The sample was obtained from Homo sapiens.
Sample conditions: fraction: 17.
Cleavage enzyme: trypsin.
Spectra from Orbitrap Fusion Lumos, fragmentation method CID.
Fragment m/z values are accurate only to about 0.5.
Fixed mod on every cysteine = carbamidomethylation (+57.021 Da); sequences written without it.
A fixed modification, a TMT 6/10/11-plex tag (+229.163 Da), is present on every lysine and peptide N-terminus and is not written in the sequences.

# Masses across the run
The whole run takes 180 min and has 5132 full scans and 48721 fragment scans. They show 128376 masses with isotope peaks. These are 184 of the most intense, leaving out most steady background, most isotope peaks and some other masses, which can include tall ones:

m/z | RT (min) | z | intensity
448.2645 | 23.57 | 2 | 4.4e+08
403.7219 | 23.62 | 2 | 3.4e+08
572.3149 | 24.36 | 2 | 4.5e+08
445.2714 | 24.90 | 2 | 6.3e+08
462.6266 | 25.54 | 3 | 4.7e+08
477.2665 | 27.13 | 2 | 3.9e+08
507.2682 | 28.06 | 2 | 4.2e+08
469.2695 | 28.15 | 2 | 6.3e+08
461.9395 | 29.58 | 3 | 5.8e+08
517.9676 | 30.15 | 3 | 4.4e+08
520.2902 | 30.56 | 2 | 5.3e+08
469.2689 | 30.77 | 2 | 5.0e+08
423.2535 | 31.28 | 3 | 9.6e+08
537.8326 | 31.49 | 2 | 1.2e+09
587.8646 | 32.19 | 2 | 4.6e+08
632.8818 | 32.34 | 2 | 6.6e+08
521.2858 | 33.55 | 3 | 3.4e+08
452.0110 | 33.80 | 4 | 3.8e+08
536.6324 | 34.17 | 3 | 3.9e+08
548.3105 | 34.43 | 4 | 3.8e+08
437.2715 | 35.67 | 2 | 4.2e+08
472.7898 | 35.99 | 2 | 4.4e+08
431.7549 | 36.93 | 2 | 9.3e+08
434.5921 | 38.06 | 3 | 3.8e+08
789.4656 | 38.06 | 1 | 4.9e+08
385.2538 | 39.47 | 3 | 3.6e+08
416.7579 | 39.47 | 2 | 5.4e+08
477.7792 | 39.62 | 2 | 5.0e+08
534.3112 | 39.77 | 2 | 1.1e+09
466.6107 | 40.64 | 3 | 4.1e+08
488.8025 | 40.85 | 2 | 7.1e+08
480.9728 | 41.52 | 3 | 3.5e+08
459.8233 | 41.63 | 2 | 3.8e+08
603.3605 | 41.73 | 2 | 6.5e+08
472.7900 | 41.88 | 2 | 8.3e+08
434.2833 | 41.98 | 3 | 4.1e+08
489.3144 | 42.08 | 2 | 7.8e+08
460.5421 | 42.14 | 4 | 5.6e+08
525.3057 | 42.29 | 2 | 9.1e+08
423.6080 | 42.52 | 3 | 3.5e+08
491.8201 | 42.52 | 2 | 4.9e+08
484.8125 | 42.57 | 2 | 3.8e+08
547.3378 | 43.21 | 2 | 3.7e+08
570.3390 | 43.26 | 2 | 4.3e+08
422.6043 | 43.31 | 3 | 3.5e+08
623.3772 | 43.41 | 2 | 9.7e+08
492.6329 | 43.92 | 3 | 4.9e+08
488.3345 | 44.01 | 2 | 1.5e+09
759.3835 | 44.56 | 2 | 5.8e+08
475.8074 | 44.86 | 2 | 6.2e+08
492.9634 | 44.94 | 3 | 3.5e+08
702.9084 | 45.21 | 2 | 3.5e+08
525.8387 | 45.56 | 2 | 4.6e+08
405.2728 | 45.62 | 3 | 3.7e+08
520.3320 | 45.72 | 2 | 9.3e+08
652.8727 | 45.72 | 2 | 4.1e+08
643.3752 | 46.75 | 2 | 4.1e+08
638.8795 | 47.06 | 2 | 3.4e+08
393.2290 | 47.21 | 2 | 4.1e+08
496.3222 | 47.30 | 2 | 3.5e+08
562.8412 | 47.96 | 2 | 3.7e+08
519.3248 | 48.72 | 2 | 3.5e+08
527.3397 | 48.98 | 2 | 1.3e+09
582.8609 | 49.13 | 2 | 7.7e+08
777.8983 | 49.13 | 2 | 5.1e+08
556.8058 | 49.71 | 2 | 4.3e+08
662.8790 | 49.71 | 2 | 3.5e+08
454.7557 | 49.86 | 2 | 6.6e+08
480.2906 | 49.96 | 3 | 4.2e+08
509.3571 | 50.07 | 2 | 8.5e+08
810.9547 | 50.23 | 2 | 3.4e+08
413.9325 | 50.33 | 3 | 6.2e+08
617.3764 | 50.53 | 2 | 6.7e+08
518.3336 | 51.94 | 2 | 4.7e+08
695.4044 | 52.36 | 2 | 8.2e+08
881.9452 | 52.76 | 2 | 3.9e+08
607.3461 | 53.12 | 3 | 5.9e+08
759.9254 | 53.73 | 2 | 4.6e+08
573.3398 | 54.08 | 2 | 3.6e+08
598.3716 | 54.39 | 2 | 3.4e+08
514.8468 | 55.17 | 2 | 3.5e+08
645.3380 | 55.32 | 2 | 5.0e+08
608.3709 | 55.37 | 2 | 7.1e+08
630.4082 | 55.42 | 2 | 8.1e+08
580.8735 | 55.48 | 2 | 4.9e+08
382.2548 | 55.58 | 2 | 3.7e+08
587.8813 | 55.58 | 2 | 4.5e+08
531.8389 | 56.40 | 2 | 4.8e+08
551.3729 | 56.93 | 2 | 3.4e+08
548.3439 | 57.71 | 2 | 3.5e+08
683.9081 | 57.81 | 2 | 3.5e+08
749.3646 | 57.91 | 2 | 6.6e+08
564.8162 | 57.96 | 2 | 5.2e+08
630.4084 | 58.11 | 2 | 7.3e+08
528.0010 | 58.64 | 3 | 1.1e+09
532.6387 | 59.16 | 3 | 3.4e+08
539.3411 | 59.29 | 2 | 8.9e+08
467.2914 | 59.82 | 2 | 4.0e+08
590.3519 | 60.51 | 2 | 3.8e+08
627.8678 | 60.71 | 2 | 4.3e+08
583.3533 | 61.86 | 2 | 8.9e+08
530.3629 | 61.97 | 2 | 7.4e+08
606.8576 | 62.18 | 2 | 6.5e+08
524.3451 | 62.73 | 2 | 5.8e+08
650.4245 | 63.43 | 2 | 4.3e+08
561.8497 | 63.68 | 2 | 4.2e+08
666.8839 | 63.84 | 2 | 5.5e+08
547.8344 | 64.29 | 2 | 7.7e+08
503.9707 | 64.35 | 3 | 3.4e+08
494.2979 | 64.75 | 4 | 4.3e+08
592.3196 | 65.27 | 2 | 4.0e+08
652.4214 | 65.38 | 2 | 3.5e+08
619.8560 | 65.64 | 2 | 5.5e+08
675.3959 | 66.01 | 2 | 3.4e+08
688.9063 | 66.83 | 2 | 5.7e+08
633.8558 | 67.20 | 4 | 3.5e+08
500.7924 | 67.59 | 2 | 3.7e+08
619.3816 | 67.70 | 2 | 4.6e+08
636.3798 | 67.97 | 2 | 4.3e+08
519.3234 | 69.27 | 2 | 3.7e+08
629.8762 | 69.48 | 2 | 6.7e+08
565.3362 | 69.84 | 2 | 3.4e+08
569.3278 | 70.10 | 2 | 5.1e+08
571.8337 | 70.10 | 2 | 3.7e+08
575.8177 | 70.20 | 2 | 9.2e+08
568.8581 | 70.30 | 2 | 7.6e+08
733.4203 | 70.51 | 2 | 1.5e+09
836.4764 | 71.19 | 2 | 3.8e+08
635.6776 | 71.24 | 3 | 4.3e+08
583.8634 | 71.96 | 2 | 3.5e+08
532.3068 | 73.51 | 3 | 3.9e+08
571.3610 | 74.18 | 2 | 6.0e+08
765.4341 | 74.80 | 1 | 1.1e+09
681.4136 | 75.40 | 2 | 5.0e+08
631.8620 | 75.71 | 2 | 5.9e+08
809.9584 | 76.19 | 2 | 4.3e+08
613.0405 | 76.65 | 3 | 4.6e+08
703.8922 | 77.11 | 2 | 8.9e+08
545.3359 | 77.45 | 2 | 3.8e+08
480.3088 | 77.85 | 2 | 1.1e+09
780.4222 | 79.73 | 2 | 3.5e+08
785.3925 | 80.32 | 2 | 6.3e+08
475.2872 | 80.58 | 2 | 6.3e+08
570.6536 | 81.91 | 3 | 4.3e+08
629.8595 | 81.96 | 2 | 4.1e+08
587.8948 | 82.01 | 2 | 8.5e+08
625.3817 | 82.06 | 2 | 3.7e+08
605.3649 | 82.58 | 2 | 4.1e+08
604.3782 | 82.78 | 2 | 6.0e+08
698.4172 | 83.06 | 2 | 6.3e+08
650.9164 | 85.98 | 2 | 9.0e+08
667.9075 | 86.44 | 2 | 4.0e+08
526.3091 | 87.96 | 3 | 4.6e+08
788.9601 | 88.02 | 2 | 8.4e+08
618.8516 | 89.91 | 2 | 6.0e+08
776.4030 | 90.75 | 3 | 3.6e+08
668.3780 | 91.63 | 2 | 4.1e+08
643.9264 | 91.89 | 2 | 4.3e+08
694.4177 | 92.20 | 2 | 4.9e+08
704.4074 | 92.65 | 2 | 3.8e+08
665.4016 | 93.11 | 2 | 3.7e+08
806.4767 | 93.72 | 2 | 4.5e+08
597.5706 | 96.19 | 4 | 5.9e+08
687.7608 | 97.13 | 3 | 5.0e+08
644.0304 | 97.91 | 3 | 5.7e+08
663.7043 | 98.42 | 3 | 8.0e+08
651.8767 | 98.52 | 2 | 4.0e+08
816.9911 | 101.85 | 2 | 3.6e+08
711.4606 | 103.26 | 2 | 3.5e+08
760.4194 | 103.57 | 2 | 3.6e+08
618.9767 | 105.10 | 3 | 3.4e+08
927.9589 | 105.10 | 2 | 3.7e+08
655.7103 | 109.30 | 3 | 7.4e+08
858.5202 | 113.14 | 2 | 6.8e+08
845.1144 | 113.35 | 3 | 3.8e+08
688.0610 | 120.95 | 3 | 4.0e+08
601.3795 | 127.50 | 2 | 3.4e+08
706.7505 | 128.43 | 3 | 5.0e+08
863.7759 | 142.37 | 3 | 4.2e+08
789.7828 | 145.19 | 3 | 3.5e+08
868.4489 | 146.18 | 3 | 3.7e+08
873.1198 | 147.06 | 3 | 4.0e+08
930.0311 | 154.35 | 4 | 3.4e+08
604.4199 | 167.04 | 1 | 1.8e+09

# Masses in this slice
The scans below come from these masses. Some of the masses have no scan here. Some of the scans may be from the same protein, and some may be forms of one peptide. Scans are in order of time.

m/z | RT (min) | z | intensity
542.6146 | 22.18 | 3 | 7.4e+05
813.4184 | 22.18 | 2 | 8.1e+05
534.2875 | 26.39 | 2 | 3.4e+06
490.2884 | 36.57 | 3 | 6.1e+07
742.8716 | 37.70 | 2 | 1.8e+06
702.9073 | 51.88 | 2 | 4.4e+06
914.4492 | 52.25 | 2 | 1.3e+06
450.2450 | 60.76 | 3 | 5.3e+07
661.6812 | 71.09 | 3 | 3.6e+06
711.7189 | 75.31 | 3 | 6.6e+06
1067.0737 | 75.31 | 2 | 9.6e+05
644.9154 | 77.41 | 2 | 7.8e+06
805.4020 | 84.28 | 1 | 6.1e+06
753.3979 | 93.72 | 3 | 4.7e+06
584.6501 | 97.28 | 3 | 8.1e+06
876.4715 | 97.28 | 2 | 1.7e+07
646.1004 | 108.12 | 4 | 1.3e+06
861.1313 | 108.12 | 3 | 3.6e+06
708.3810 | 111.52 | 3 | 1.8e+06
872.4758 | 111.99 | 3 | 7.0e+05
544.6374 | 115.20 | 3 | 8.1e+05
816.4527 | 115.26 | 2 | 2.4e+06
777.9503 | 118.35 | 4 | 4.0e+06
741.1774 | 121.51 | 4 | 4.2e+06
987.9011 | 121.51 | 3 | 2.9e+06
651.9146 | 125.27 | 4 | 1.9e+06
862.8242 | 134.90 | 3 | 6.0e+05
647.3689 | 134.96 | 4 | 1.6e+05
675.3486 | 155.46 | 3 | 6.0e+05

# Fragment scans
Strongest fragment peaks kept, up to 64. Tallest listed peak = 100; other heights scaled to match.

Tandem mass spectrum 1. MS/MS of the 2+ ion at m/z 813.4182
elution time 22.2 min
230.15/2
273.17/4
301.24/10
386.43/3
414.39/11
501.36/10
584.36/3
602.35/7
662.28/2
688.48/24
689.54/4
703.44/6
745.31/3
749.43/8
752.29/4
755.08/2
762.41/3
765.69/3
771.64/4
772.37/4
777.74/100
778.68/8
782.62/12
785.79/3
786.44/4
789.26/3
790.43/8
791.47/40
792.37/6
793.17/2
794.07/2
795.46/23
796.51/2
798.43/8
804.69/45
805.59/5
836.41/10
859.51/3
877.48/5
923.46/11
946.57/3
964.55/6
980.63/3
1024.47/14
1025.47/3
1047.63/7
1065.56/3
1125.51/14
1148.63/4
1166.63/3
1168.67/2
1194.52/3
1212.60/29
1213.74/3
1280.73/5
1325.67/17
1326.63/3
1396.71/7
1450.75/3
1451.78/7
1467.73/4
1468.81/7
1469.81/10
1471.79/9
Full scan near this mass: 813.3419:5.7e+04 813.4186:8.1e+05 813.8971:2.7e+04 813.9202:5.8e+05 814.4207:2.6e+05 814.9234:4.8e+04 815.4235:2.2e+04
Labelled peaks: 662.28 -> y6; 749.43 -> y7 +S; 836.41 -> y8 +S; 923.46 -> y9 +S; 1024.47 -> y10 +T; 1125.51 -> y11 +T; 1212.60 -> y12 +S; 1325.67 -> y13 +L; 301.24 -> b1 +A; 414.39 -> b2 +L; 501.36 -> b3 +S; 602.35 -> b4 +T; 703.44 -> b5 +T; 790.43 -> b6 +S; 877.48 -> b7 +S; 964.55 -> b8 +S; 1065.56 -> b9 +T; 1166.63 -> b10 +T; 1280.73 -> b11 +N; 1451.78 -> b13 +GN; 1194.52 -> y12-H2O; 584.36 -> b4-H2O; 859.51 -> b7-H2O; 946.57 -> b8-H2O; 1047.63 -> b9-H2O; 1148.63 -> b10-H2O; 273.17 -> a1; 386.43 -> a2; 762.41 -> a6; 804.69 -> precursor-H2O²⁺; 1025.47 -> y10 13C; 1213.74 -> y12 13C; 1326.63 -> y13 13C
Top candidate: ALSTTSSSTTNGNR (confident)
Protein: Cerebral cavernous malformations 2 protein (CCM2, Q9BSQ5)

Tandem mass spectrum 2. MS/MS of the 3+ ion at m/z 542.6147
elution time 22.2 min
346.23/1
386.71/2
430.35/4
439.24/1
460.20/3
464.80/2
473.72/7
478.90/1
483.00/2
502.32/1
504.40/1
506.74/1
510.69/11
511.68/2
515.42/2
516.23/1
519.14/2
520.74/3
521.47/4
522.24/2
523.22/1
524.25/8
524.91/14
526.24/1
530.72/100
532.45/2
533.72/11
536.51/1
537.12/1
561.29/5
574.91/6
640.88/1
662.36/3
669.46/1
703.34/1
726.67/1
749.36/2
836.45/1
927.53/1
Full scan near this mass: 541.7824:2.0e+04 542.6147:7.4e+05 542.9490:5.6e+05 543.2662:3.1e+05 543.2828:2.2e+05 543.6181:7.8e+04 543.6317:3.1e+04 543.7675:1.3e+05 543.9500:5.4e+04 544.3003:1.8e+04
Labelled peaks: 460.20 -> y4; 561.29 -> y5 +T; 662.36 -> y6 +T; 533.72 -> b9²⁺; 430.35 -> b7-H2O²⁺; 473.72 -> b8-H2O²⁺; 524.25 -> b9-H2O²⁺; 574.91 -> b10-H2O²⁺
Top candidate: ALSTTSSSTTNGNR (fairly confident)
Protein: Cerebral cavernous malformations 2 protein (CCM2, Q9BSQ5)

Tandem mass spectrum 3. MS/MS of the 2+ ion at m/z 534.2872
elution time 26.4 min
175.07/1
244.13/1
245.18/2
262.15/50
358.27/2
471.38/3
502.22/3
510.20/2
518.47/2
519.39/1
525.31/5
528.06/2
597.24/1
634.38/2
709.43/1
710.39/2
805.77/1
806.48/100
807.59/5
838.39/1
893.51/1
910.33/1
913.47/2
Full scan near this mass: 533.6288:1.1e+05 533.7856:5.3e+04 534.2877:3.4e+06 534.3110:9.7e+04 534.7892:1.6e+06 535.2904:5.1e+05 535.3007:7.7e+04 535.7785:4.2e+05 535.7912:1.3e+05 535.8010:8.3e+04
Labelled peaks: 262.15 -> y2 +SR; 710.39 -> y6; 358.27 -> b1 +Q; 471.38 -> b2 +L; 634.38 -> b3 +Y; 806.48 -> b5 +GD; 893.51 -> b6 +S; 525.31 -> precursor-H2O²⁺; 807.59 -> b5 13C
Top candidate: QLYGDSR (confident)
Protein: Cerebral cavernous malformations 2 protein (CCM2, Q9BSQ5)

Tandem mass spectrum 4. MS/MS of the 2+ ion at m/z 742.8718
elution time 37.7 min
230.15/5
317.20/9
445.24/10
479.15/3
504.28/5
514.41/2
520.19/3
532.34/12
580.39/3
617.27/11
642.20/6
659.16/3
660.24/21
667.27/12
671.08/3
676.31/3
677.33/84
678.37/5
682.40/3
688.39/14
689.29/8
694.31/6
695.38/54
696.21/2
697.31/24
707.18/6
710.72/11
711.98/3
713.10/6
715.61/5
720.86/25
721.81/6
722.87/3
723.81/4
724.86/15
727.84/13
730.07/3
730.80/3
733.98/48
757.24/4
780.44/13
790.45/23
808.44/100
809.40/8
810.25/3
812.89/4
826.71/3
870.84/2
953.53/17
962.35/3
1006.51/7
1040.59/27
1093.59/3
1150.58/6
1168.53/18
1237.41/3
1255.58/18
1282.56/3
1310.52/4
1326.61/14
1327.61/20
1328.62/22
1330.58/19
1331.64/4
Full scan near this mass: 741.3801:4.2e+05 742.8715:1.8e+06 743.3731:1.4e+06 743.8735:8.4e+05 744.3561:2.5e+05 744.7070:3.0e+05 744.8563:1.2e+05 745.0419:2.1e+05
Labelled peaks: 479.15 -> y4; 580.39 -> y5 +T; 677.33 -> y6 +P; 790.45 -> y7 +I; 953.53 -> y8 +Y; 1040.59 -> y9 +S; 1168.53 -> y10 +Q; 317.20 -> b1 +S; 445.24 -> b2 +Q; 532.34 -> b3 +S; 695.38 -> b4 +Y; 808.44 -> b5 +I; 1006.51 -> b7 +PT; 1093.59 -> b8 +S; 1310.52 -> b10 +GC; 660.24 -> y6-NH3; 514.41 -> b3-H2O; 504.28 -> a3; 780.44 -> a5; 733.98 -> precursor-H2O²⁺; 696.21 -> b4 13C; 809.40 -> b5 13C
Top candidate: SQSYIPTSGCR (confident)
Protein: Pleckstrin homology domain-containing family A member 2 (PLEKHA2, Q9HB19)

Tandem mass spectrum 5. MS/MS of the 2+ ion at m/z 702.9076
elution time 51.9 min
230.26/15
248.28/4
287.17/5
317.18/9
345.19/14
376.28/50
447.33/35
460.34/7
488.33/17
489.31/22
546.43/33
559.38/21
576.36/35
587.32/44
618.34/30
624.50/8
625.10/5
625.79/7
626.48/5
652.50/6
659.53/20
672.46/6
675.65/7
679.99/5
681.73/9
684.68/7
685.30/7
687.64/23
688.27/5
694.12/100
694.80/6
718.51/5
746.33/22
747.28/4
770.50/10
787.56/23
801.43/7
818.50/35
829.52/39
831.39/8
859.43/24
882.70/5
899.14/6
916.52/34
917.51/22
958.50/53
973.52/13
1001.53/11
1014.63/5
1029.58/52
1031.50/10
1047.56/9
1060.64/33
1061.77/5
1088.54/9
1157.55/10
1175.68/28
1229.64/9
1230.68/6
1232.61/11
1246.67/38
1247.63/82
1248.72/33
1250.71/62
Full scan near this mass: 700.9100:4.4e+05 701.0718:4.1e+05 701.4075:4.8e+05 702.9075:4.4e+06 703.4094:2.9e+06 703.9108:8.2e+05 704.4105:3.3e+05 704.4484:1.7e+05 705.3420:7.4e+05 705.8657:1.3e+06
Labelled peaks: 376.28 -> y1 +K; 546.43 -> y3 +GI; 659.53 -> y4 +L; 787.56 -> y5 +Q; 973.52 -> y7 +GE; 1060.64 -> y8 +S; 345.19 -> b1 +D; 618.34 -> b4 +SGE; 746.33 -> b5 +Q; 859.43 -> b6 +L; 1029.58 -> b8 +GI; 770.50 -> y5-NH3; 317.18 -> a1; 831.39 -> a6; 1001.53 -> a8; 489.31 -> b3 or y2; 916.52 -> y6 or b7; 694.12 -> precursor-H2O²⁺; 747.28 -> b5 13C; 1061.77 -> y8 13C
Top candidate: DSGEQLGIK (confident)
Protein: Ligand of Numb protein X 2 (LNX2, Q8N448)

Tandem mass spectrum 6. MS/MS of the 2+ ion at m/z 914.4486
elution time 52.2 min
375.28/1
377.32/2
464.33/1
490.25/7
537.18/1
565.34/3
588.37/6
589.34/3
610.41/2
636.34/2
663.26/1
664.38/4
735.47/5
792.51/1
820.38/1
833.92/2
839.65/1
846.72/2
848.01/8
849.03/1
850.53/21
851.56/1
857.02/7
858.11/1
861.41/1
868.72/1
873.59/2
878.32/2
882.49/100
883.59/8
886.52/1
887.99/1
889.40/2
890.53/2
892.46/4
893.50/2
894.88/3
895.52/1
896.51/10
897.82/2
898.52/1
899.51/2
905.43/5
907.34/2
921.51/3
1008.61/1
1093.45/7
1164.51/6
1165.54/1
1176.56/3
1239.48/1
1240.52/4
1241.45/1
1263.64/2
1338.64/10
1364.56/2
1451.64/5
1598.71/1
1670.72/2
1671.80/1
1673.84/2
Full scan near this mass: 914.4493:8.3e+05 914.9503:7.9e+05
Labelled peaks: 490.25 -> y4; 907.34 -> y9; 1093.45 -> y11 +GE; 1164.51 -> y12 +A; 1263.64 -> y13 +V; 1451.64 -> y15 +ST; 377.32 -> b1 +F; 565.34 -> b3 +ST; 664.38 -> b4 +V; 735.47 -> b5 +A; 921.51 -> b7 +GE; 1338.64 -> b12; 848.01 -> b15²⁺ +TVR; 588.37 -> y5-NH3; 889.40 -> y9-H2O; 905.43 -> precursor-H2O²⁺; 589.34 -> y5-NH3 13C; 890.53 -> y9-H2O 13C; 1165.54 -> y12 13C
Top candidate: FSTVAGESGSADTVRD (confident)
Protein: Catalase (CAT, P04040)

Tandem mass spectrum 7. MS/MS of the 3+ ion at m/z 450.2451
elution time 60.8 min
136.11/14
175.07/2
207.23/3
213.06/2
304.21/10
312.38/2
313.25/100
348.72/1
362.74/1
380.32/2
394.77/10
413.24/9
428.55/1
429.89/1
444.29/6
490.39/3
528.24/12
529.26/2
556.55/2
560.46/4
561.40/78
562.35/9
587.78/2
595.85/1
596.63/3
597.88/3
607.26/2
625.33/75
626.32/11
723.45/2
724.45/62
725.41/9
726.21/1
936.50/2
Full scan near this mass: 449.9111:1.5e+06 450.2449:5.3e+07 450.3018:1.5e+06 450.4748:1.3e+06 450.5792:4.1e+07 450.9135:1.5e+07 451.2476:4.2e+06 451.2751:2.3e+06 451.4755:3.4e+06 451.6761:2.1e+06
Labelled peaks: 312.38 -> y2 +HR; 413.24 -> y3 +T; 207.23 -> y3²⁺; 528.24 -> y4 +D; 625.33 -> y5 +P; 313.25 -> y5²⁺; 394.77 -> y6²⁺ +Y; 490.39 -> b2 +LF; 561.40 -> b3 +A; 724.45 -> b4 +Y; 936.50 -> b6 +PD; 587.78 -> b8²⁺ +TH; 607.26 -> y5-H2O; 304.21 -> y5-H2O²⁺; 444.29 -> precursor-H2O³⁺; 136.11 -> immonium Y; 529.26 -> y4 13C; 562.35 -> b3 13C; 626.32 -> y5 13C; 725.41 -> b4 13C
Top candidate: LFAYPDTHR (confident)
Protein: Catalase (CAT, P04040)

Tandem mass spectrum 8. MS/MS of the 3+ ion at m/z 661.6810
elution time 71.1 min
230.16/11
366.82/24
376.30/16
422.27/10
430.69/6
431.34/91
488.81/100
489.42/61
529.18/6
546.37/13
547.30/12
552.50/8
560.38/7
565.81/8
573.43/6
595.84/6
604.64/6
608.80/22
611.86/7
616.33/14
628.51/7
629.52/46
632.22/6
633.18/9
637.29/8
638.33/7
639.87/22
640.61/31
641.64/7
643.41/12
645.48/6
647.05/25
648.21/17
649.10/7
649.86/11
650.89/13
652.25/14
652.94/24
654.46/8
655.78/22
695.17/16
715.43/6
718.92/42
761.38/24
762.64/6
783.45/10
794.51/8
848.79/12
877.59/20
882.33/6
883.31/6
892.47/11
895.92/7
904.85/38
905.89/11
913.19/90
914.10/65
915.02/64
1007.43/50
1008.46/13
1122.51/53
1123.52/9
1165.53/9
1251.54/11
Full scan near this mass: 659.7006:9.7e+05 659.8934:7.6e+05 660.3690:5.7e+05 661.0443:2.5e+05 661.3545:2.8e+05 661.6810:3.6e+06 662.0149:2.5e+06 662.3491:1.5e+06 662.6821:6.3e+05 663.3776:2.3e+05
Labelled peaks: 633.18 -> y3 +TKR; 366.82 -> y4²⁺ +V; 431.34 -> y5²⁺ +E; 488.81 -> y6²⁺ +D; 546.37 -> y7²⁺ +D; 611.86 -> y8²⁺ +M; 718.92 -> y10²⁺ +TI; 783.45 -> y11²⁺ +E; 848.79 -> y12²⁺ +M; 761.38 -> b5; 892.47 -> b6 +M; 1007.43 -> b7 +D; 1122.51 -> b8 +D; 1251.54 -> b9 +E; 904.85 -> b12²⁺ +VTK; 616.33 -> y3-NH3; 715.43 -> y4-NH3; 529.18 -> b3-H2O; 895.92 -> b12-H2O²⁺; 655.78 -> precursor-H2O³⁺; 1008.46 -> b7 13C; 1123.52 -> b8 13C
Top candidate: GMETIMDDEVTKR (confident)
Protein: Glycerol-3-phosphate acyltransferase 4 (GPAT4, Q86UL3)

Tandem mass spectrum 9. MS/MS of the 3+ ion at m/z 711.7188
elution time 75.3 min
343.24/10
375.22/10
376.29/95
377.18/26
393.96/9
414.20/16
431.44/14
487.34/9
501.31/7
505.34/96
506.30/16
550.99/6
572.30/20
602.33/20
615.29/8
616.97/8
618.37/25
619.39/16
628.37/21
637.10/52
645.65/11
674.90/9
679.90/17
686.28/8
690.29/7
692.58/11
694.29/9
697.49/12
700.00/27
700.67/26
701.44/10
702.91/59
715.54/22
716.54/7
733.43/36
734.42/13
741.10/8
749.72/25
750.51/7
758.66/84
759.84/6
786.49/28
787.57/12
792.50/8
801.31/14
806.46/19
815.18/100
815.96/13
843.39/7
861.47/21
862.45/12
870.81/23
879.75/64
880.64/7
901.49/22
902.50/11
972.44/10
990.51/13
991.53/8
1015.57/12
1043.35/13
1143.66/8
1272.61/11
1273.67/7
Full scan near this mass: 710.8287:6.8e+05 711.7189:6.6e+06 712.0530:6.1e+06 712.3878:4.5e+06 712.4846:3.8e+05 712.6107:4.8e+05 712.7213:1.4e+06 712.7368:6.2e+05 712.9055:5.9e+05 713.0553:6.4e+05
Labelled peaks: 376.29 -> y1 +K; 505.34 -> y2 +E; 618.37 -> y3 +L; 733.43 -> y4 +D; 861.47 -> y5 +Q; 431.44 -> y5²⁺; 990.51 -> y6 +E; 616.97 -> y8²⁺ +NQ; 343.24 -> b1 +L; 414.20 -> b2 +A; 501.31 -> b3 +S; 602.33 -> b4 +T; 715.54 -> b5 +I; 786.49 -> b6 +A; 901.49 -> b7 +D; 1015.57 -> b8 +N; 1143.66 -> b9 +Q; 572.30 -> b9²⁺; 1272.61 -> b10 +E; 637.10 -> b10²⁺; 758.66 -> b12²⁺ +QD; 815.18 -> b13²⁺ +L; 879.75 -> b14²⁺ +E; 487.34 -> y2-H2O; 843.39 -> y5-H2O; 550.99 -> y7-H2O²⁺; 697.49 -> b5-H2O; 377.18 -> y1 13C; 506.30 -> y2 13C; 716.54 -> b5 13C; 734.42 -> y4 13C; 787.57 -> b6 13C; 862.45 -> y5 13C; 902.50 -> b7 13C; 991.53 -> y6 13C; 1273.67 -> b10 13C
Top candidate: LASTIADNQEQDLEK (confident)
Protein: Sperm-associated antigen 5 (SPAG5, Q96R06)

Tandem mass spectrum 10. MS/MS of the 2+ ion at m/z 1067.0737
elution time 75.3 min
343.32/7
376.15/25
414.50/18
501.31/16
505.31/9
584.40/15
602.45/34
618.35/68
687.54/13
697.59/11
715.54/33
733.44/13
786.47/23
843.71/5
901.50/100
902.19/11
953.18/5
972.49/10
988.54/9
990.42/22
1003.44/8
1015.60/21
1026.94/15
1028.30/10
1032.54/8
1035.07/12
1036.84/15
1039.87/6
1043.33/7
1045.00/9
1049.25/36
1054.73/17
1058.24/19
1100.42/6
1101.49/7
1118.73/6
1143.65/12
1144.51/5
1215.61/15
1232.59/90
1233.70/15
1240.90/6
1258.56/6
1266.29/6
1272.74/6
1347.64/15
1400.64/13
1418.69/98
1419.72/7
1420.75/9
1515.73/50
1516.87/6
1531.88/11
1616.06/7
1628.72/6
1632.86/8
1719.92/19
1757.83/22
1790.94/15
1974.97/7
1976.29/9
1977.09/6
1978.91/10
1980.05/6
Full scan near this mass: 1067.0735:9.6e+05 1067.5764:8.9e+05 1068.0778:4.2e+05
Same neutral mass as scan 9, in a different charge state and at about the same time. Recurring here: scan 9's b8, b9, b10, y1, y2, y3, y4 and y6.
Labelled peaks: 376.15 -> y1 +K; 505.31 -> y2 +E; 618.35 -> y3 +L; 733.44 -> y4 +D; 990.42 -> y6 +EQ; 1118.73 -> y7 +Q; 1232.59 -> y8 +N; 1347.64 -> y9 +D; 1418.69 -> y10 +A; 1531.88 -> y11 +I; 1632.86 -> y12 +T; 1719.92 -> y13 +S; 1790.94 -> y14 +A; 343.32 -> b1 +L; 501.31 -> b3 +AS; 602.45 -> b4 +T; 715.54 -> b5 +I; 786.47 -> b6 +A; 901.50 -> b7 +D; 1015.60 -> b8 +N; 1143.65 -> b9 +Q; 1272.74 -> b10 +E; 1515.73 -> b12 +QD; 1628.72 -> b13 +L; 1757.83 -> b14 +E; 972.49 -> y6-H2O; 1100.42 -> y7-H2O; 1101.49 -> y7-NH3; 1215.61 -> y8-NH3; 584.40 -> b4-H2O; 687.54 -> a5; 1400.64 -> b11 or y10-H2O; 1058.24 -> precursor-H2O²⁺; 1144.51 -> b9 13C; 1233.70 -> y8 13C; 1419.72 -> y10 13C; 1516.87 -> b12 13C
Top candidate: LASTIADNQEQDLEK (confident)
Protein: Sperm-associated antigen 5 (SPAG5, Q96R06)

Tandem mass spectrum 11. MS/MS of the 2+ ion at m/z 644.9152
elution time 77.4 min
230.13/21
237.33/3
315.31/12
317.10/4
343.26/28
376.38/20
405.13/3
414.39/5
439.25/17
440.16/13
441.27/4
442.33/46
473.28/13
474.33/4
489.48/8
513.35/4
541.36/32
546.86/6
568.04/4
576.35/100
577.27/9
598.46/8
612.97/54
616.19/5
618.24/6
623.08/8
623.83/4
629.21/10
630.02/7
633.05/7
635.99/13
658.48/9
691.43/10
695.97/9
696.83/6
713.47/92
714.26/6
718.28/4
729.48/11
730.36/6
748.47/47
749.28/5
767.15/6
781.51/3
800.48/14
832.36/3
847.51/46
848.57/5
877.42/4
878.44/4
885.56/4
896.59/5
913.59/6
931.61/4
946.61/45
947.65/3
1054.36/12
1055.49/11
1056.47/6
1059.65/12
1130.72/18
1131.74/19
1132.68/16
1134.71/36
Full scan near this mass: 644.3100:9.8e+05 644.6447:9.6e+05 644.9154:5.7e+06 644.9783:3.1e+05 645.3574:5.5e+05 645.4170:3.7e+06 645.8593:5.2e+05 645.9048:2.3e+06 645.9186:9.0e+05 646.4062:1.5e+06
Labelled peaks: 376.38 -> y1 +K; 489.48 -> y2 +L; 576.35 -> y3 +S; 691.43 -> y4 +D; 748.47 -> y5 +G; 847.51 -> y6 +V; 946.61 -> y7 +V; 343.26 -> b1 +L; 442.33 -> b2 +V; 541.36 -> b3 +V; 598.46 -> b4 +G; 713.47 -> b5 +D; 800.48 -> b6 +S; 913.59 -> b7 +L; 896.59 -> b7-NH3; 315.31 -> a1; 414.39 -> a2; 513.35 -> a3; 885.56 -> a7; 635.99 -> precursor-H2O²⁺; 577.27 -> y3 13C; 749.28 -> y5 13C; 848.57 -> y6 13C; 947.65 -> y7 13C
Top candidate: LVVGDSLK (confident)
Protein: Protein PRRC2A (PRRC2A, P48634)

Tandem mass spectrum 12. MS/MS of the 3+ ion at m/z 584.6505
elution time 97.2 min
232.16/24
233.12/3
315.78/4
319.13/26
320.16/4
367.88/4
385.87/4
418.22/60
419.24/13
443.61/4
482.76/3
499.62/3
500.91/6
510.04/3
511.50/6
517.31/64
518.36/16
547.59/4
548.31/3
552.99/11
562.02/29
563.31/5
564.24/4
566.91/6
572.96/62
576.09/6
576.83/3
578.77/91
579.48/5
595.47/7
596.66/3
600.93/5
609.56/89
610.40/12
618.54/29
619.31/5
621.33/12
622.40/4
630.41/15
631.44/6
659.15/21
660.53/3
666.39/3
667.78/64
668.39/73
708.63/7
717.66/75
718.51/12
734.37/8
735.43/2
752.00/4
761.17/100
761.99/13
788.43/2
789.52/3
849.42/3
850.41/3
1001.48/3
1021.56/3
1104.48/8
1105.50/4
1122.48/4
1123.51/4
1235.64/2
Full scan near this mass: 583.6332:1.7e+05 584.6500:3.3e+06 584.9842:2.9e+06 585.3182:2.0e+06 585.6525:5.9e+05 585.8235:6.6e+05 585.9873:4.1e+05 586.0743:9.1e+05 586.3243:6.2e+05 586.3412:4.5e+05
Labelled peaks: 232.16 -> y2 +GR; 319.13 -> y3 +S; 418.22 -> y4 +V; 517.31 -> y5 +V; 630.41 -> y6 +L; 315.78 -> y6²⁺; 788.43 -> y8 +GT; 621.33 -> b3 +DYL; 734.37 -> b4 +L; 849.42 -> b5 +D; 1021.56 -> b7 +DG; 1122.48 -> b8 +T; 562.02 -> b8²⁺; 1235.64 -> b9 +L; 618.54 -> b9²⁺; 667.78 -> b10²⁺ +V; 717.66 -> b11²⁺ +V; 761.17 -> b12²⁺ +S; 789.52 -> b13²⁺ +G; 1001.48 -> y10-NH3; 552.99 -> b8-H2O²⁺; 609.56 -> b9-H2O²⁺; 659.15 -> b10-H2O²⁺; 578.77 -> precursor-H2O³⁺; 419.24 -> y4 13C; 518.36 -> y5 13C; 622.40 -> b3 13C; 631.44 -> y6 13C; 735.43 -> b4 13C
Top candidate: DYLLDDGTLVVSGR (confident)
Protein: Translation initiation factor eIF2 assembly protein (CDC123, O75794)

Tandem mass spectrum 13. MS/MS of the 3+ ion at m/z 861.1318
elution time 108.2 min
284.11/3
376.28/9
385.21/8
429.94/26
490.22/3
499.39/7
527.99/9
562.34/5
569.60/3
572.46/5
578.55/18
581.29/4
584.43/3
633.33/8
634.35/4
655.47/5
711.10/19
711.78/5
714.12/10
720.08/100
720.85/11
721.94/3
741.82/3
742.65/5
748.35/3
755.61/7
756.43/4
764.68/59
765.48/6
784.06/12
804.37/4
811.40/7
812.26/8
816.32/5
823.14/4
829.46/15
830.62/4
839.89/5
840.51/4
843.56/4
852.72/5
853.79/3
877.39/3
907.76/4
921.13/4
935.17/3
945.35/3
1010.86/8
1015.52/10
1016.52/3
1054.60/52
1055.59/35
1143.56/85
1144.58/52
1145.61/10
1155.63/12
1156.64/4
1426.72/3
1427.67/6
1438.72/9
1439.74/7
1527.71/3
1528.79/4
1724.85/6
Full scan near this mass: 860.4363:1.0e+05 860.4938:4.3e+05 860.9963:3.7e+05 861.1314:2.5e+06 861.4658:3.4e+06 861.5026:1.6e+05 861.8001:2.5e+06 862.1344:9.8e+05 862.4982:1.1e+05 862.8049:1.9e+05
Labelled peaks: 376.28 -> y1 +K; 562.34 -> y3 +GE; 633.33 -> y4 +A; 429.94 -> y6²⁺ +PQ; 1054.60 -> y8 +PV; 527.99 -> y8²⁺; 1155.63 -> y9 +T; 578.55 -> y9²⁺; 1438.72 -> y11 +PW; 720.08 -> y11²⁺; 784.06 -> y12²⁺ +Q; 584.43 -> b4; 655.47 -> b5 +A; 829.46 -> b7 +SS; 1015.52 -> b8 +W; 1143.56 -> b9 +Q; 1426.72 -> b11 +PW; 714.12 -> b11²⁺; 1527.71 -> b12 +T; 764.68 -> b12²⁺; 840.51 -> y6-H2O; 711.10 -> y11-H2O²⁺; 811.40 -> b7-H2O; 634.35 -> y4 13C; 830.62 -> b7 13C; 1016.52 -> b8 13C; 1055.59 -> y8 13C; 1144.58 -> b9 13C; 1156.64 -> y9 13C; 1439.74 -> y11 13C
Top candidate: APSVASSWQPWTPVPQAGEK (confident)
Protein: Pleckstrin homology domain-containing family A member 2 (PLEKHA2, Q9HB19)

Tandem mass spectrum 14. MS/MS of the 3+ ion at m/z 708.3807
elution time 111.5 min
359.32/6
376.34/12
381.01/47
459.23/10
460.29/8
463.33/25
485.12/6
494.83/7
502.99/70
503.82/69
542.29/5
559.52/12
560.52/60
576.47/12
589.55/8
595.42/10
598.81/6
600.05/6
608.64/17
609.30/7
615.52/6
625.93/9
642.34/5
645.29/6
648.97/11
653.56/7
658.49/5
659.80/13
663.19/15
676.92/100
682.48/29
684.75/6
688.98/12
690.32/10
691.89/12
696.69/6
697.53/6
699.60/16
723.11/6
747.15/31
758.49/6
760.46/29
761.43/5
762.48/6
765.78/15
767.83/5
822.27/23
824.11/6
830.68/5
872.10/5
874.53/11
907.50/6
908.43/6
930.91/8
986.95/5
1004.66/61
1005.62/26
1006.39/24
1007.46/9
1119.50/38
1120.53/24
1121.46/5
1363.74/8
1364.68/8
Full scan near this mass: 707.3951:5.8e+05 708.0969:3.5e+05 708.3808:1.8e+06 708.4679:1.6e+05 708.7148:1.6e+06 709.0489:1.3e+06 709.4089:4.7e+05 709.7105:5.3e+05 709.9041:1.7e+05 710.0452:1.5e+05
Labelled peaks: 376.34 -> y1 +K; 463.33 -> y2 +S; 576.47 -> y3 +I; 663.19 -> y4 +S; 760.46 -> y5 +P; 381.01 -> y5²⁺; 1004.66 -> y7 +PF; 502.99 -> y7²⁺; 559.52 -> y8²⁺ +L; 767.83 -> y12²⁺; 1119.50 -> b8; 560.52 -> b8²⁺; 608.64 -> b9²⁺ +P; 1363.74 -> b10 +F; 682.48 -> b10²⁺; 359.32 -> y1-NH3; 761.43 -> y5 13C; 1005.62 -> y7 13C; 1120.53 -> b8 13C; 1364.68 -> b10 13C
Top candidate: M[+15.9949]PDCSVALPFPSISK (confident)
Protein: Mediator of DNA damage checkpoint protein 1 (MDC1, Q14676)

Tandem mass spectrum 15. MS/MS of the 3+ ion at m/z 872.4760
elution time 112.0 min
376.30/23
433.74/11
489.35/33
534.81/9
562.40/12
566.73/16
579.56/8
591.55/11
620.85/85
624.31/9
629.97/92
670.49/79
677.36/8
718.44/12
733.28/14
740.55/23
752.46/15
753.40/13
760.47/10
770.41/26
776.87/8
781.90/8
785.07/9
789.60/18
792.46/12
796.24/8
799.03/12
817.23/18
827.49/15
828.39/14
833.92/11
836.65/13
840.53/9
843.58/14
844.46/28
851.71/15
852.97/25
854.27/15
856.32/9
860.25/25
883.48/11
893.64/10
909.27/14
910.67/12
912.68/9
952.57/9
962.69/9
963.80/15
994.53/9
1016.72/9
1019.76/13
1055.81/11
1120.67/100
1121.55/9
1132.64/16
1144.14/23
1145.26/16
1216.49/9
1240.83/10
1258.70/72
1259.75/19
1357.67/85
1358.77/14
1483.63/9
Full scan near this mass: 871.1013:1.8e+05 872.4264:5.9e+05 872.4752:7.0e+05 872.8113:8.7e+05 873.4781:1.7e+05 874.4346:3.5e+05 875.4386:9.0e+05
Labelled peaks: 376.30 -> y1 +K; 489.35 -> y2 +L; 718.44 -> y4 +TQ; 1258.70 -> y10; 629.97 -> y10²⁺; 994.53 -> b7; 1120.67 -> b19²⁺; 670.49 -> b10-H2O²⁺ or y11-H2O²⁺; 1357.67 -> b10 or y11; 1259.75 -> y10 13C
Top candidate: ATGM[+15.9949]FLQYTVPGTEGVTQLK (fairly confident)
Protein: Zinc finger FYVE domain-containing protein 21 (ZFYVE21, Q9BQ24)

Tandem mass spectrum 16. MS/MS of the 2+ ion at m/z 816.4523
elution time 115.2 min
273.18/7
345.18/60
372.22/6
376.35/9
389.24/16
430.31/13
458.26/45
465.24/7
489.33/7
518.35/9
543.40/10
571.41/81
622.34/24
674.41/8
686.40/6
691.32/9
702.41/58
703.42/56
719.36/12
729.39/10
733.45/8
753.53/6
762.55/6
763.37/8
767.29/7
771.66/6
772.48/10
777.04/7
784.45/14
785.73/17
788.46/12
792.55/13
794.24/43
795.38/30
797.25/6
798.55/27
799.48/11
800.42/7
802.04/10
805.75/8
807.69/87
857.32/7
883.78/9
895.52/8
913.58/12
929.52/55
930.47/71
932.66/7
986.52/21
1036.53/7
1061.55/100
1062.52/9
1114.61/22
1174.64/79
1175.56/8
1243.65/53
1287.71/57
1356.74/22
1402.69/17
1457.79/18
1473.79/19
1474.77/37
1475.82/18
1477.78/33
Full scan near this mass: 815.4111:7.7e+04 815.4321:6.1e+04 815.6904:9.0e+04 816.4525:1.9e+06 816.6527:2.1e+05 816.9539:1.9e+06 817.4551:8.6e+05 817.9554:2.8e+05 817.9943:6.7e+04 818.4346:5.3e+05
Labelled peaks: 389.24 -> y3 +ITR; 518.35 -> y4 +E; 703.42 -> y6 +GQ; 930.47 -> y8 +NL; 1061.55 -> y9 +M; 1174.64 -> y10 +L; 1287.71 -> y11 +L; 345.18 -> b1 +D; 458.26 -> b2 +L; 571.41 -> b3 +L; 702.41 -> b4 +M; 929.52 -> b6 +NL; 986.52 -> b7 +G; 1114.61 -> b8 +Q; 1243.65 -> b9 +E; 1356.74 -> b10 +I; 1457.79 -> b11 +T; 372.22 -> y3-NH3; 686.40 -> y6-NH3; 430.31 -> a2; 543.40 -> a3; 674.41 -> a4; 788.46 -> a5; 798.55 -> b5-H2O or y7-H2O; 807.69 -> precursor-H2O²⁺; 1062.52 -> y9 13C; 1175.56 -> y10 13C
Top candidate: DLLMNLGQEITR (confident)
Protein: mRNA export factor GLE1 (GLE1, Q53GS7)

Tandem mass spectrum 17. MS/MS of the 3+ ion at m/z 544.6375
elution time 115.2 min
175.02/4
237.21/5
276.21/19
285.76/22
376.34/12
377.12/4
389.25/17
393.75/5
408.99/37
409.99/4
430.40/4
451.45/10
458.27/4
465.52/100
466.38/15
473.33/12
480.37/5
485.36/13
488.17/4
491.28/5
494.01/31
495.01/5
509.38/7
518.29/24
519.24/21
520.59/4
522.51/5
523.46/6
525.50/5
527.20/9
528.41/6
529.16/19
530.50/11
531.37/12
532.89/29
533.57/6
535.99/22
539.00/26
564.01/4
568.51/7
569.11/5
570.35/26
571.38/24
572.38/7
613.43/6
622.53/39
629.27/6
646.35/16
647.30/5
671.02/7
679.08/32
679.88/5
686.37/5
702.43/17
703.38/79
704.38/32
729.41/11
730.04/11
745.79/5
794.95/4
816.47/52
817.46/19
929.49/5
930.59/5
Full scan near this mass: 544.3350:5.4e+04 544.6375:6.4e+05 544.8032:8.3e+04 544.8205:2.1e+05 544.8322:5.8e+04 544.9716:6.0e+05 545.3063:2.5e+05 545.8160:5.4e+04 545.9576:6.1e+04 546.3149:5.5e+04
The same neutral mass as scan 16, at another charge and at about the same time. Shared peaks include scan 16's b2, b4, b6, y3, y4, y6 and y8.
Labelled peaks: 276.21 -> y2 +TR; 389.25 -> y3 +I; 518.29 -> y4 +E; 646.35 -> y5 +Q; 703.38 -> y6 +G; 408.99 -> y7²⁺ +L; 930.59 -> y8 +N; 531.37 -> y9²⁺ +M; 458.27 -> b2 +DL; 702.43 -> b4 +LM; 929.49 -> b6 +NL; 465.52 -> b6²⁺; 494.01 -> b7²⁺ +G; 622.53 -> b9²⁺ +QE; 679.08 -> b10²⁺ +I; 729.41 -> b11²⁺ +T; 686.37 -> y6-NH3; 613.43 -> b9-H2O²⁺; 430.40 -> a2; 816.47 -> y7 or b5; 539.00 -> precursor-H2O³⁺; 647.30 -> y5 13C; 704.38 -> y6 13C
Top candidate: DLLMNLGQEITR (confident)
Protein: mRNA export factor GLE1 (GLE1, Q53GS7)

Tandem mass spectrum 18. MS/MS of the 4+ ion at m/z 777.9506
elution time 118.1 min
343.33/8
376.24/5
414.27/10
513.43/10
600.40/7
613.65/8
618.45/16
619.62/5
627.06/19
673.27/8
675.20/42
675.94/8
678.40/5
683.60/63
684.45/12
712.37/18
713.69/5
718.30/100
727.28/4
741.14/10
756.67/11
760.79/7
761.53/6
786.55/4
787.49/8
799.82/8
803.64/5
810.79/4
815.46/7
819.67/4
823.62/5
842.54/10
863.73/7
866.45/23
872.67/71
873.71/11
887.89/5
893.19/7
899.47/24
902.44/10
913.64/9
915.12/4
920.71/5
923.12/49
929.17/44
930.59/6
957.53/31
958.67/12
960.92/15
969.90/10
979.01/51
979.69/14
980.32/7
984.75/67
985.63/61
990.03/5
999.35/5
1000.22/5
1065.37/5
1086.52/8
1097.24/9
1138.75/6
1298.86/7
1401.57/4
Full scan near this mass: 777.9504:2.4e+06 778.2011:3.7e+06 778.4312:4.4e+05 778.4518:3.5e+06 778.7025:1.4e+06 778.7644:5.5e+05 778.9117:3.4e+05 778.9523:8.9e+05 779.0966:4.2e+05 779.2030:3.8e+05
Labelled peaks: 803.64 -> y6; 627.06 -> y11²⁺; 683.60 -> y12²⁺ +L; 741.14 -> y13²⁺ +D; 675.20 -> y16³⁺ +ANK; 718.30 -> y17³⁺ +E; 756.67 -> y18³⁺ +D; 799.82 -> y19³⁺ +E; 1298.86 -> y21²⁺ +SI; 866.45 -> y21³⁺; 923.12 -> y23³⁺ +AV; 343.33 -> b1 +I; 414.27 -> b2 +A; 513.43 -> b3 +V; 600.40 -> b4 +S; 842.54 -> b6 +IE; 957.53 -> b7 +D; 1086.52 -> b8 +E; 872.67 -> b12²⁺; 929.17 -> b13²⁺ +L; 1097.24 -> b17²⁺; 913.64 -> b21³⁺; 979.01 -> b23³⁺ +PV; 673.27 -> y5-NH3; 786.55 -> y6-NH3; 1138.75 -> y10-NH3; 899.47 -> y22³⁺ or y7-NH3; 958.67 -> b7 13C
Top candidate: IAVSIEDEANKDLPPAALLYRPVR (confident)
Protein: Constitutive coactivator of PPAR-gamma-like protein 1 (FAM120A, Q9NZB2)

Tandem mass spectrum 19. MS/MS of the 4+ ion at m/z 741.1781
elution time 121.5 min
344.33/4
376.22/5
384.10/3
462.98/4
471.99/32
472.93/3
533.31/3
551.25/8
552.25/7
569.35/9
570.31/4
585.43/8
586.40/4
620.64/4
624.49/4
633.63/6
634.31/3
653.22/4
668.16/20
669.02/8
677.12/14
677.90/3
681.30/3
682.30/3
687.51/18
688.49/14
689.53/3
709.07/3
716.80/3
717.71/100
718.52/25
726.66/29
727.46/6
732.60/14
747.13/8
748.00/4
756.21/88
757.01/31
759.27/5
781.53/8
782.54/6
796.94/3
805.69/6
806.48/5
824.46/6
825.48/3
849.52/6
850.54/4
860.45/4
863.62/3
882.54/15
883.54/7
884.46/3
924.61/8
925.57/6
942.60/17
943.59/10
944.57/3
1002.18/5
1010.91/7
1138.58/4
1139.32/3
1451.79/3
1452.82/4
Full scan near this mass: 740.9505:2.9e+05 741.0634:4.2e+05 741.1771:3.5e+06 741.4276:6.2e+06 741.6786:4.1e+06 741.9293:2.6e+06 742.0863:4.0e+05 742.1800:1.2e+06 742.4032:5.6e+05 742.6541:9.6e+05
Labelled peaks: 376.22 -> y1 +K; 687.51 -> y4 +PTL; 344.33 -> y4²⁺; 942.60 -> y7 +PGT; 471.99 -> y7²⁺; 756.21 -> y13²⁺; 805.69 -> y14²⁺ +V; 585.43 -> b3 +IEI; 781.53 -> b5 +PV; 882.54 -> b6 +T; 569.35 -> b9²⁺ +PTG; 677.12 -> b11²⁺ +QS; 1451.79 -> b12 +V; 726.66 -> b12²⁺; 924.61 -> y7-H2O; 747.13 -> y13-H2O²⁺; 717.71 -> b12-H2O²⁺; 586.40 -> b3 13C; 883.54 -> b6 13C; 943.59 -> y7 13C
Top candidate: IEIPVTPTGQSVPSSPSIPGTPTLK (fairly confident)
Protein: mRNA (2'-O-methyladenosine-N(6)-)-methyltransferase (PCIF1, Q9H4Z3)

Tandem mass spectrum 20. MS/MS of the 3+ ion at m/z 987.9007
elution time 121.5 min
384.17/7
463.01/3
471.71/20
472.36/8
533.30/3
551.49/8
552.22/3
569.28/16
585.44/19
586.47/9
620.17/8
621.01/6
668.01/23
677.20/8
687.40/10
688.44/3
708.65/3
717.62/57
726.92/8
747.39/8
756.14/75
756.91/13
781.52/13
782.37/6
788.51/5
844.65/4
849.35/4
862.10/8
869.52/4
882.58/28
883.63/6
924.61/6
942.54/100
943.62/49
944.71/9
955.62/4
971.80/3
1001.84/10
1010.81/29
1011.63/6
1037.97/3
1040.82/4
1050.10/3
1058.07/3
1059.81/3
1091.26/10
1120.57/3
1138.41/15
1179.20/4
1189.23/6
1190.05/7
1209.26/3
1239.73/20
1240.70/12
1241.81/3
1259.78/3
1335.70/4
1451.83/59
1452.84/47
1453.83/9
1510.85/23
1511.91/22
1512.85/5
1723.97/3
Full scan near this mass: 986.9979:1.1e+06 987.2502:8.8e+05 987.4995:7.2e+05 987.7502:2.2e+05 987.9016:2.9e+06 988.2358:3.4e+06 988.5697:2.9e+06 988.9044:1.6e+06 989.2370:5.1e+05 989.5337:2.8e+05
Same neutral mass as scan 19, in a different charge state and at about the same time. Shared peaks include that scan's b3, b5, b6, b12, y4, y7, y7²⁺ and y13²⁺.
Labelled peaks: 687.40 -> y4; 788.51 -> y5 +T; 942.54 -> y7 +PG; 471.71 -> y7²⁺; 1239.73 -> y10 +PSI; 1510.85 -> y13 +PSS; 756.14 -> y13²⁺; 1040.82 -> y19²⁺; 1091.26 -> y20²⁺ +T; 1189.23 -> y22²⁺ +PV; 585.44 -> b3 +IEI; 781.52 -> b5 +PV; 882.58 -> b6 +T; 1451.83 -> b12; 862.10 -> b15²⁺ +PSS; 1010.81 -> b18²⁺ +PSI; 1138.41 -> b21²⁺ +PGT; 924.61 -> y7-H2O; 1335.70 -> b11-NH3; 717.62 -> b12-H2O²⁺; 1001.84 -> b18-H2O²⁺; 1050.10 -> b19-H2O²⁺; 747.39 -> y13-NH3²⁺ or y13-H2O²⁺; 586.47 -> b3 13C; 688.44 -> y4 13C; 782.37 -> b5 13C; 883.63 -> b6 13C; 943.62 -> y7 13C; 1240.70 -> y10 13C; 1452.84 -> b12 13C; 1511.91 -> y13 13C
Top candidate: IEIPVTPTGQSVPSSPSIPGTPTLK (fairly confident)
Protein: mRNA (2'-O-methyladenosine-N(6)-)-methyltransferase (PCIF1, Q9H4Z3)

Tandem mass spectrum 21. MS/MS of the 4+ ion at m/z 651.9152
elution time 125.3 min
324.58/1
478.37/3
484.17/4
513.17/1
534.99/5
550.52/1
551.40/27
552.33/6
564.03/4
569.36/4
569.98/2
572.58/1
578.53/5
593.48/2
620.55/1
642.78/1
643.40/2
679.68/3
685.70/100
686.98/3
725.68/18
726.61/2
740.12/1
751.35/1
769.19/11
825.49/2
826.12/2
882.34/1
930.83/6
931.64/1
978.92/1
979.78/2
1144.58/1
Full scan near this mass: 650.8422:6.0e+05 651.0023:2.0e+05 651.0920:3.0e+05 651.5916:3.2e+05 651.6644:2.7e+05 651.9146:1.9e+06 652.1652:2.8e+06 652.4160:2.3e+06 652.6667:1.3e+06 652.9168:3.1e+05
Labelled peaks: 564.03 -> y8²⁺; 725.68 -> y11²⁺ +PLL; 484.17 -> y11³⁺; 769.19 -> y12²⁺ +S; 930.83 -> y15²⁺ +PLL; 685.70 -> y17³⁺ +PP; 551.40 -> b3 +HLA; 534.99 -> b8²⁺; 578.53 -> b9²⁺ +S; 552.33 -> b3 13C
Top candidate: HLAPPPLLSPLLPSIKPTVR (fairly confident)
Protein: Mediator of DNA damage checkpoint protein 1 (MDC1, Q14676)

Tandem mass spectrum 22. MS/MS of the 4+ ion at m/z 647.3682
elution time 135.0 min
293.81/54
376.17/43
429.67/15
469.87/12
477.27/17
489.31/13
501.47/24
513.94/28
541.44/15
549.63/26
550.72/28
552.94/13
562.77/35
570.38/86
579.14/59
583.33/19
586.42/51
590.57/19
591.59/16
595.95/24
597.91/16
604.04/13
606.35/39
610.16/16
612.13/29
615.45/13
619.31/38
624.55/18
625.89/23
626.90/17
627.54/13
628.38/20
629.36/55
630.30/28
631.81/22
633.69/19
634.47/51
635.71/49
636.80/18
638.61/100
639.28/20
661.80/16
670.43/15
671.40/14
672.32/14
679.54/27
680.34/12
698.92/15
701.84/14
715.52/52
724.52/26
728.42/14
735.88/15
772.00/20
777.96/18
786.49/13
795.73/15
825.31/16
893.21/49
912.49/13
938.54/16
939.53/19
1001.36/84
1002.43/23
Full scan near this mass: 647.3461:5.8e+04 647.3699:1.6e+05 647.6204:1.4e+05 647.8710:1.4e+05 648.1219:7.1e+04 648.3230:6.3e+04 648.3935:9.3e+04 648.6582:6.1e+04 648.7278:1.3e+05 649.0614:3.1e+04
Labelled peaks: 376.17 -> y1 +K; 489.31 -> y2 +L; 586.42 -> y3 +P; 293.81 -> y3²⁺; 615.45 -> y9²⁺; 724.52 -> y11²⁺ +M[+15.9949]A; 912.49 -> b6; 679.54 -> b10²⁺; 735.88 -> b11²⁺ +L; 786.49 -> b12²⁺ +T; 893.21 -> b14²⁺ +NV; 1001.36 -> b16²⁺ +DT; 670.43 -> y4-NH3 or b10-H2O²⁺
Top candidate: ILQEAQNLM[+15.9949]ALTNVDTPLK (fairly confident)
Protein: Cell division cycle 5-like protein (CDC5L, Q99459)

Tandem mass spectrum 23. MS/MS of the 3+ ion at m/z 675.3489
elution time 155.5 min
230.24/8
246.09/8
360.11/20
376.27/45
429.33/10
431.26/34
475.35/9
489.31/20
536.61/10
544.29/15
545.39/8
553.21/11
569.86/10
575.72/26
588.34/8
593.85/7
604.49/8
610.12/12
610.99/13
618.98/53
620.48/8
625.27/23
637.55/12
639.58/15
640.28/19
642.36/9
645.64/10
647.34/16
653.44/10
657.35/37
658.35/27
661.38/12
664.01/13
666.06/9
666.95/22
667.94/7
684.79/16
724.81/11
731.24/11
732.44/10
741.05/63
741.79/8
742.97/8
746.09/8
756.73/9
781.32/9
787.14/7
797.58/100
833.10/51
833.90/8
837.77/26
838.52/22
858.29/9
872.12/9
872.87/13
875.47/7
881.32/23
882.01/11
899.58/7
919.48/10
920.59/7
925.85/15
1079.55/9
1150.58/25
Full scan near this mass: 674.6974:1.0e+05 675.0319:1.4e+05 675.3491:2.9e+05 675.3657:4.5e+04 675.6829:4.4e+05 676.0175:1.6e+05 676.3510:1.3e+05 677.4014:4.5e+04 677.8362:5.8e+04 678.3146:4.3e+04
Labelled peaks: 246.09 -> y2 +AR; 360.11 -> y3 +N; 431.26 -> y4 +A; 544.29 -> y5 +L; 657.35 -> y6 +L; 919.48 -> y8 +DF; 575.72 -> y10²⁺ +MV; 618.98 -> y11²⁺ +S; 647.34 -> y12²⁺ +G; 731.24 -> b5; 875.47 -> b7 +GS; 553.21 -> b9²⁺ +MV; 610.99 -> b10²⁺ +D; 741.05 -> b12²⁺ +FL; 797.58 -> b13²⁺ +L; 833.10 -> b14²⁺ +A; 640.28 -> y6-NH3; 920.59 -> y8 13C
Top candidate: SDEGLGSMVDFLLANAR (confident)
Protein: Mitochondrial dynamics protein MID49 (MIEF2, Q96C03)

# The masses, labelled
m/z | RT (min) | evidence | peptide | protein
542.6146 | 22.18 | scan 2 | ALSTTSSSTTNGNR | CCM2
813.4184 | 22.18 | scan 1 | ALSTTSSSTTNGNR | CCM2
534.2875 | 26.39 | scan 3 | QLYGDSR | CCM2
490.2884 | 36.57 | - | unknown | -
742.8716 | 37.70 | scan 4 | SQSYIPTSGCR | PLEKHA2
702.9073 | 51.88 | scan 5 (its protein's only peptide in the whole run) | DSGEQLGIK | LNX2 (rests on one peptide)
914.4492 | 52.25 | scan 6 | FSTVAGESGSADTVRD | CAT
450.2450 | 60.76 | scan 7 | LFAYPDTHR | CAT
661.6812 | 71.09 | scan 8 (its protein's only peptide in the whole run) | GMETIMDDEVTKR | GPAT4 (rests on one peptide)
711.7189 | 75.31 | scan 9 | LASTIADNQEQDLEK | SPAG5
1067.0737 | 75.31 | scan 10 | LASTIADNQEQDLEK | SPAG5
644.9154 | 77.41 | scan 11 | LVVGDSLK | PRRC2A
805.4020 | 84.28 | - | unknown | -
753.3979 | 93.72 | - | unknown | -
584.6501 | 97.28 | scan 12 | DYLLDDGTLVVSGR | CDC123
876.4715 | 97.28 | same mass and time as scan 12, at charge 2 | DYLLDDGTLVVSGR | CDC123
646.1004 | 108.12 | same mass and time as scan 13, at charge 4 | APSVASSWQPWTPVPQAGEK | PLEKHA2
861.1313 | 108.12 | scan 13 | APSVASSWQPWTPVPQAGEK | PLEKHA2
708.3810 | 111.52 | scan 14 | M[+15.9949]PDCSVALPFPSISK | MDC1
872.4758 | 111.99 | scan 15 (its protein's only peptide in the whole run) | ATGM[+15.9949]FLQYTVPGTEGVTQLK | ZFYVE21 (rests on one peptide)
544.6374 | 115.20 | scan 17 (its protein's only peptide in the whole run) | DLLMNLGQEITR | GLE1 (rests on one peptide)
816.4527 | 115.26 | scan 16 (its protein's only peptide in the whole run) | DLLMNLGQEITR | GLE1 (rests on one peptide)
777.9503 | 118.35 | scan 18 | IAVSIEDEANKDLPPAALLYRPVR | FAM120A
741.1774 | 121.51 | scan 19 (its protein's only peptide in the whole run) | IEIPVTPTGQSVPSSPSIPGTPTLK | PCIF1 (rests on one peptide)
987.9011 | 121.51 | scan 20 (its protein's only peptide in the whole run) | IEIPVTPTGQSVPSSPSIPGTPTLK | PCIF1 (rests on one peptide)
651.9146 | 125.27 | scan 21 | HLAPPPLLSPLLPSIKPTVR | MDC1
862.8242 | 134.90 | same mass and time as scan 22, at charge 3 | ILQEAQNLM[+15.9949]ALTNVDTPLK | CDC5L
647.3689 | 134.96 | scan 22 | ILQEAQNLM[+15.9949]ALTNVDTPLK | CDC5L
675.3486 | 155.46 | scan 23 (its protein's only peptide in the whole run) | SDEGLGSMVDFLLANAR | MIEF2 (rests on one peptide)

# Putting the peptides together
- Scans 1, 2 and 3: 2 peptides of Cerebral cavernous malformations 2 protein (CCM2, Q9BSQ5). These scans cover residues 340-346 and 391-404 of its 444 residues.
- Scans 4 and 13: 2 peptides of Pleckstrin homology domain-containing family A member 2 (PLEKHA2, Q9HB19). These scans cover residues 182-192 and 347-366 of its 425 residues.
- Scans 6 and 7: 2 peptides of Catalase (CAT, P04040). These scans cover residues 113-128 and 355-363 of its 527 residues.
- Scans 14 and 21: 2 peptides of Mediator of DNA damage checkpoint protein 1 (MDC1, Q14676). These scans cover residues 59-73 and 1060-1079 of its 2089 residues.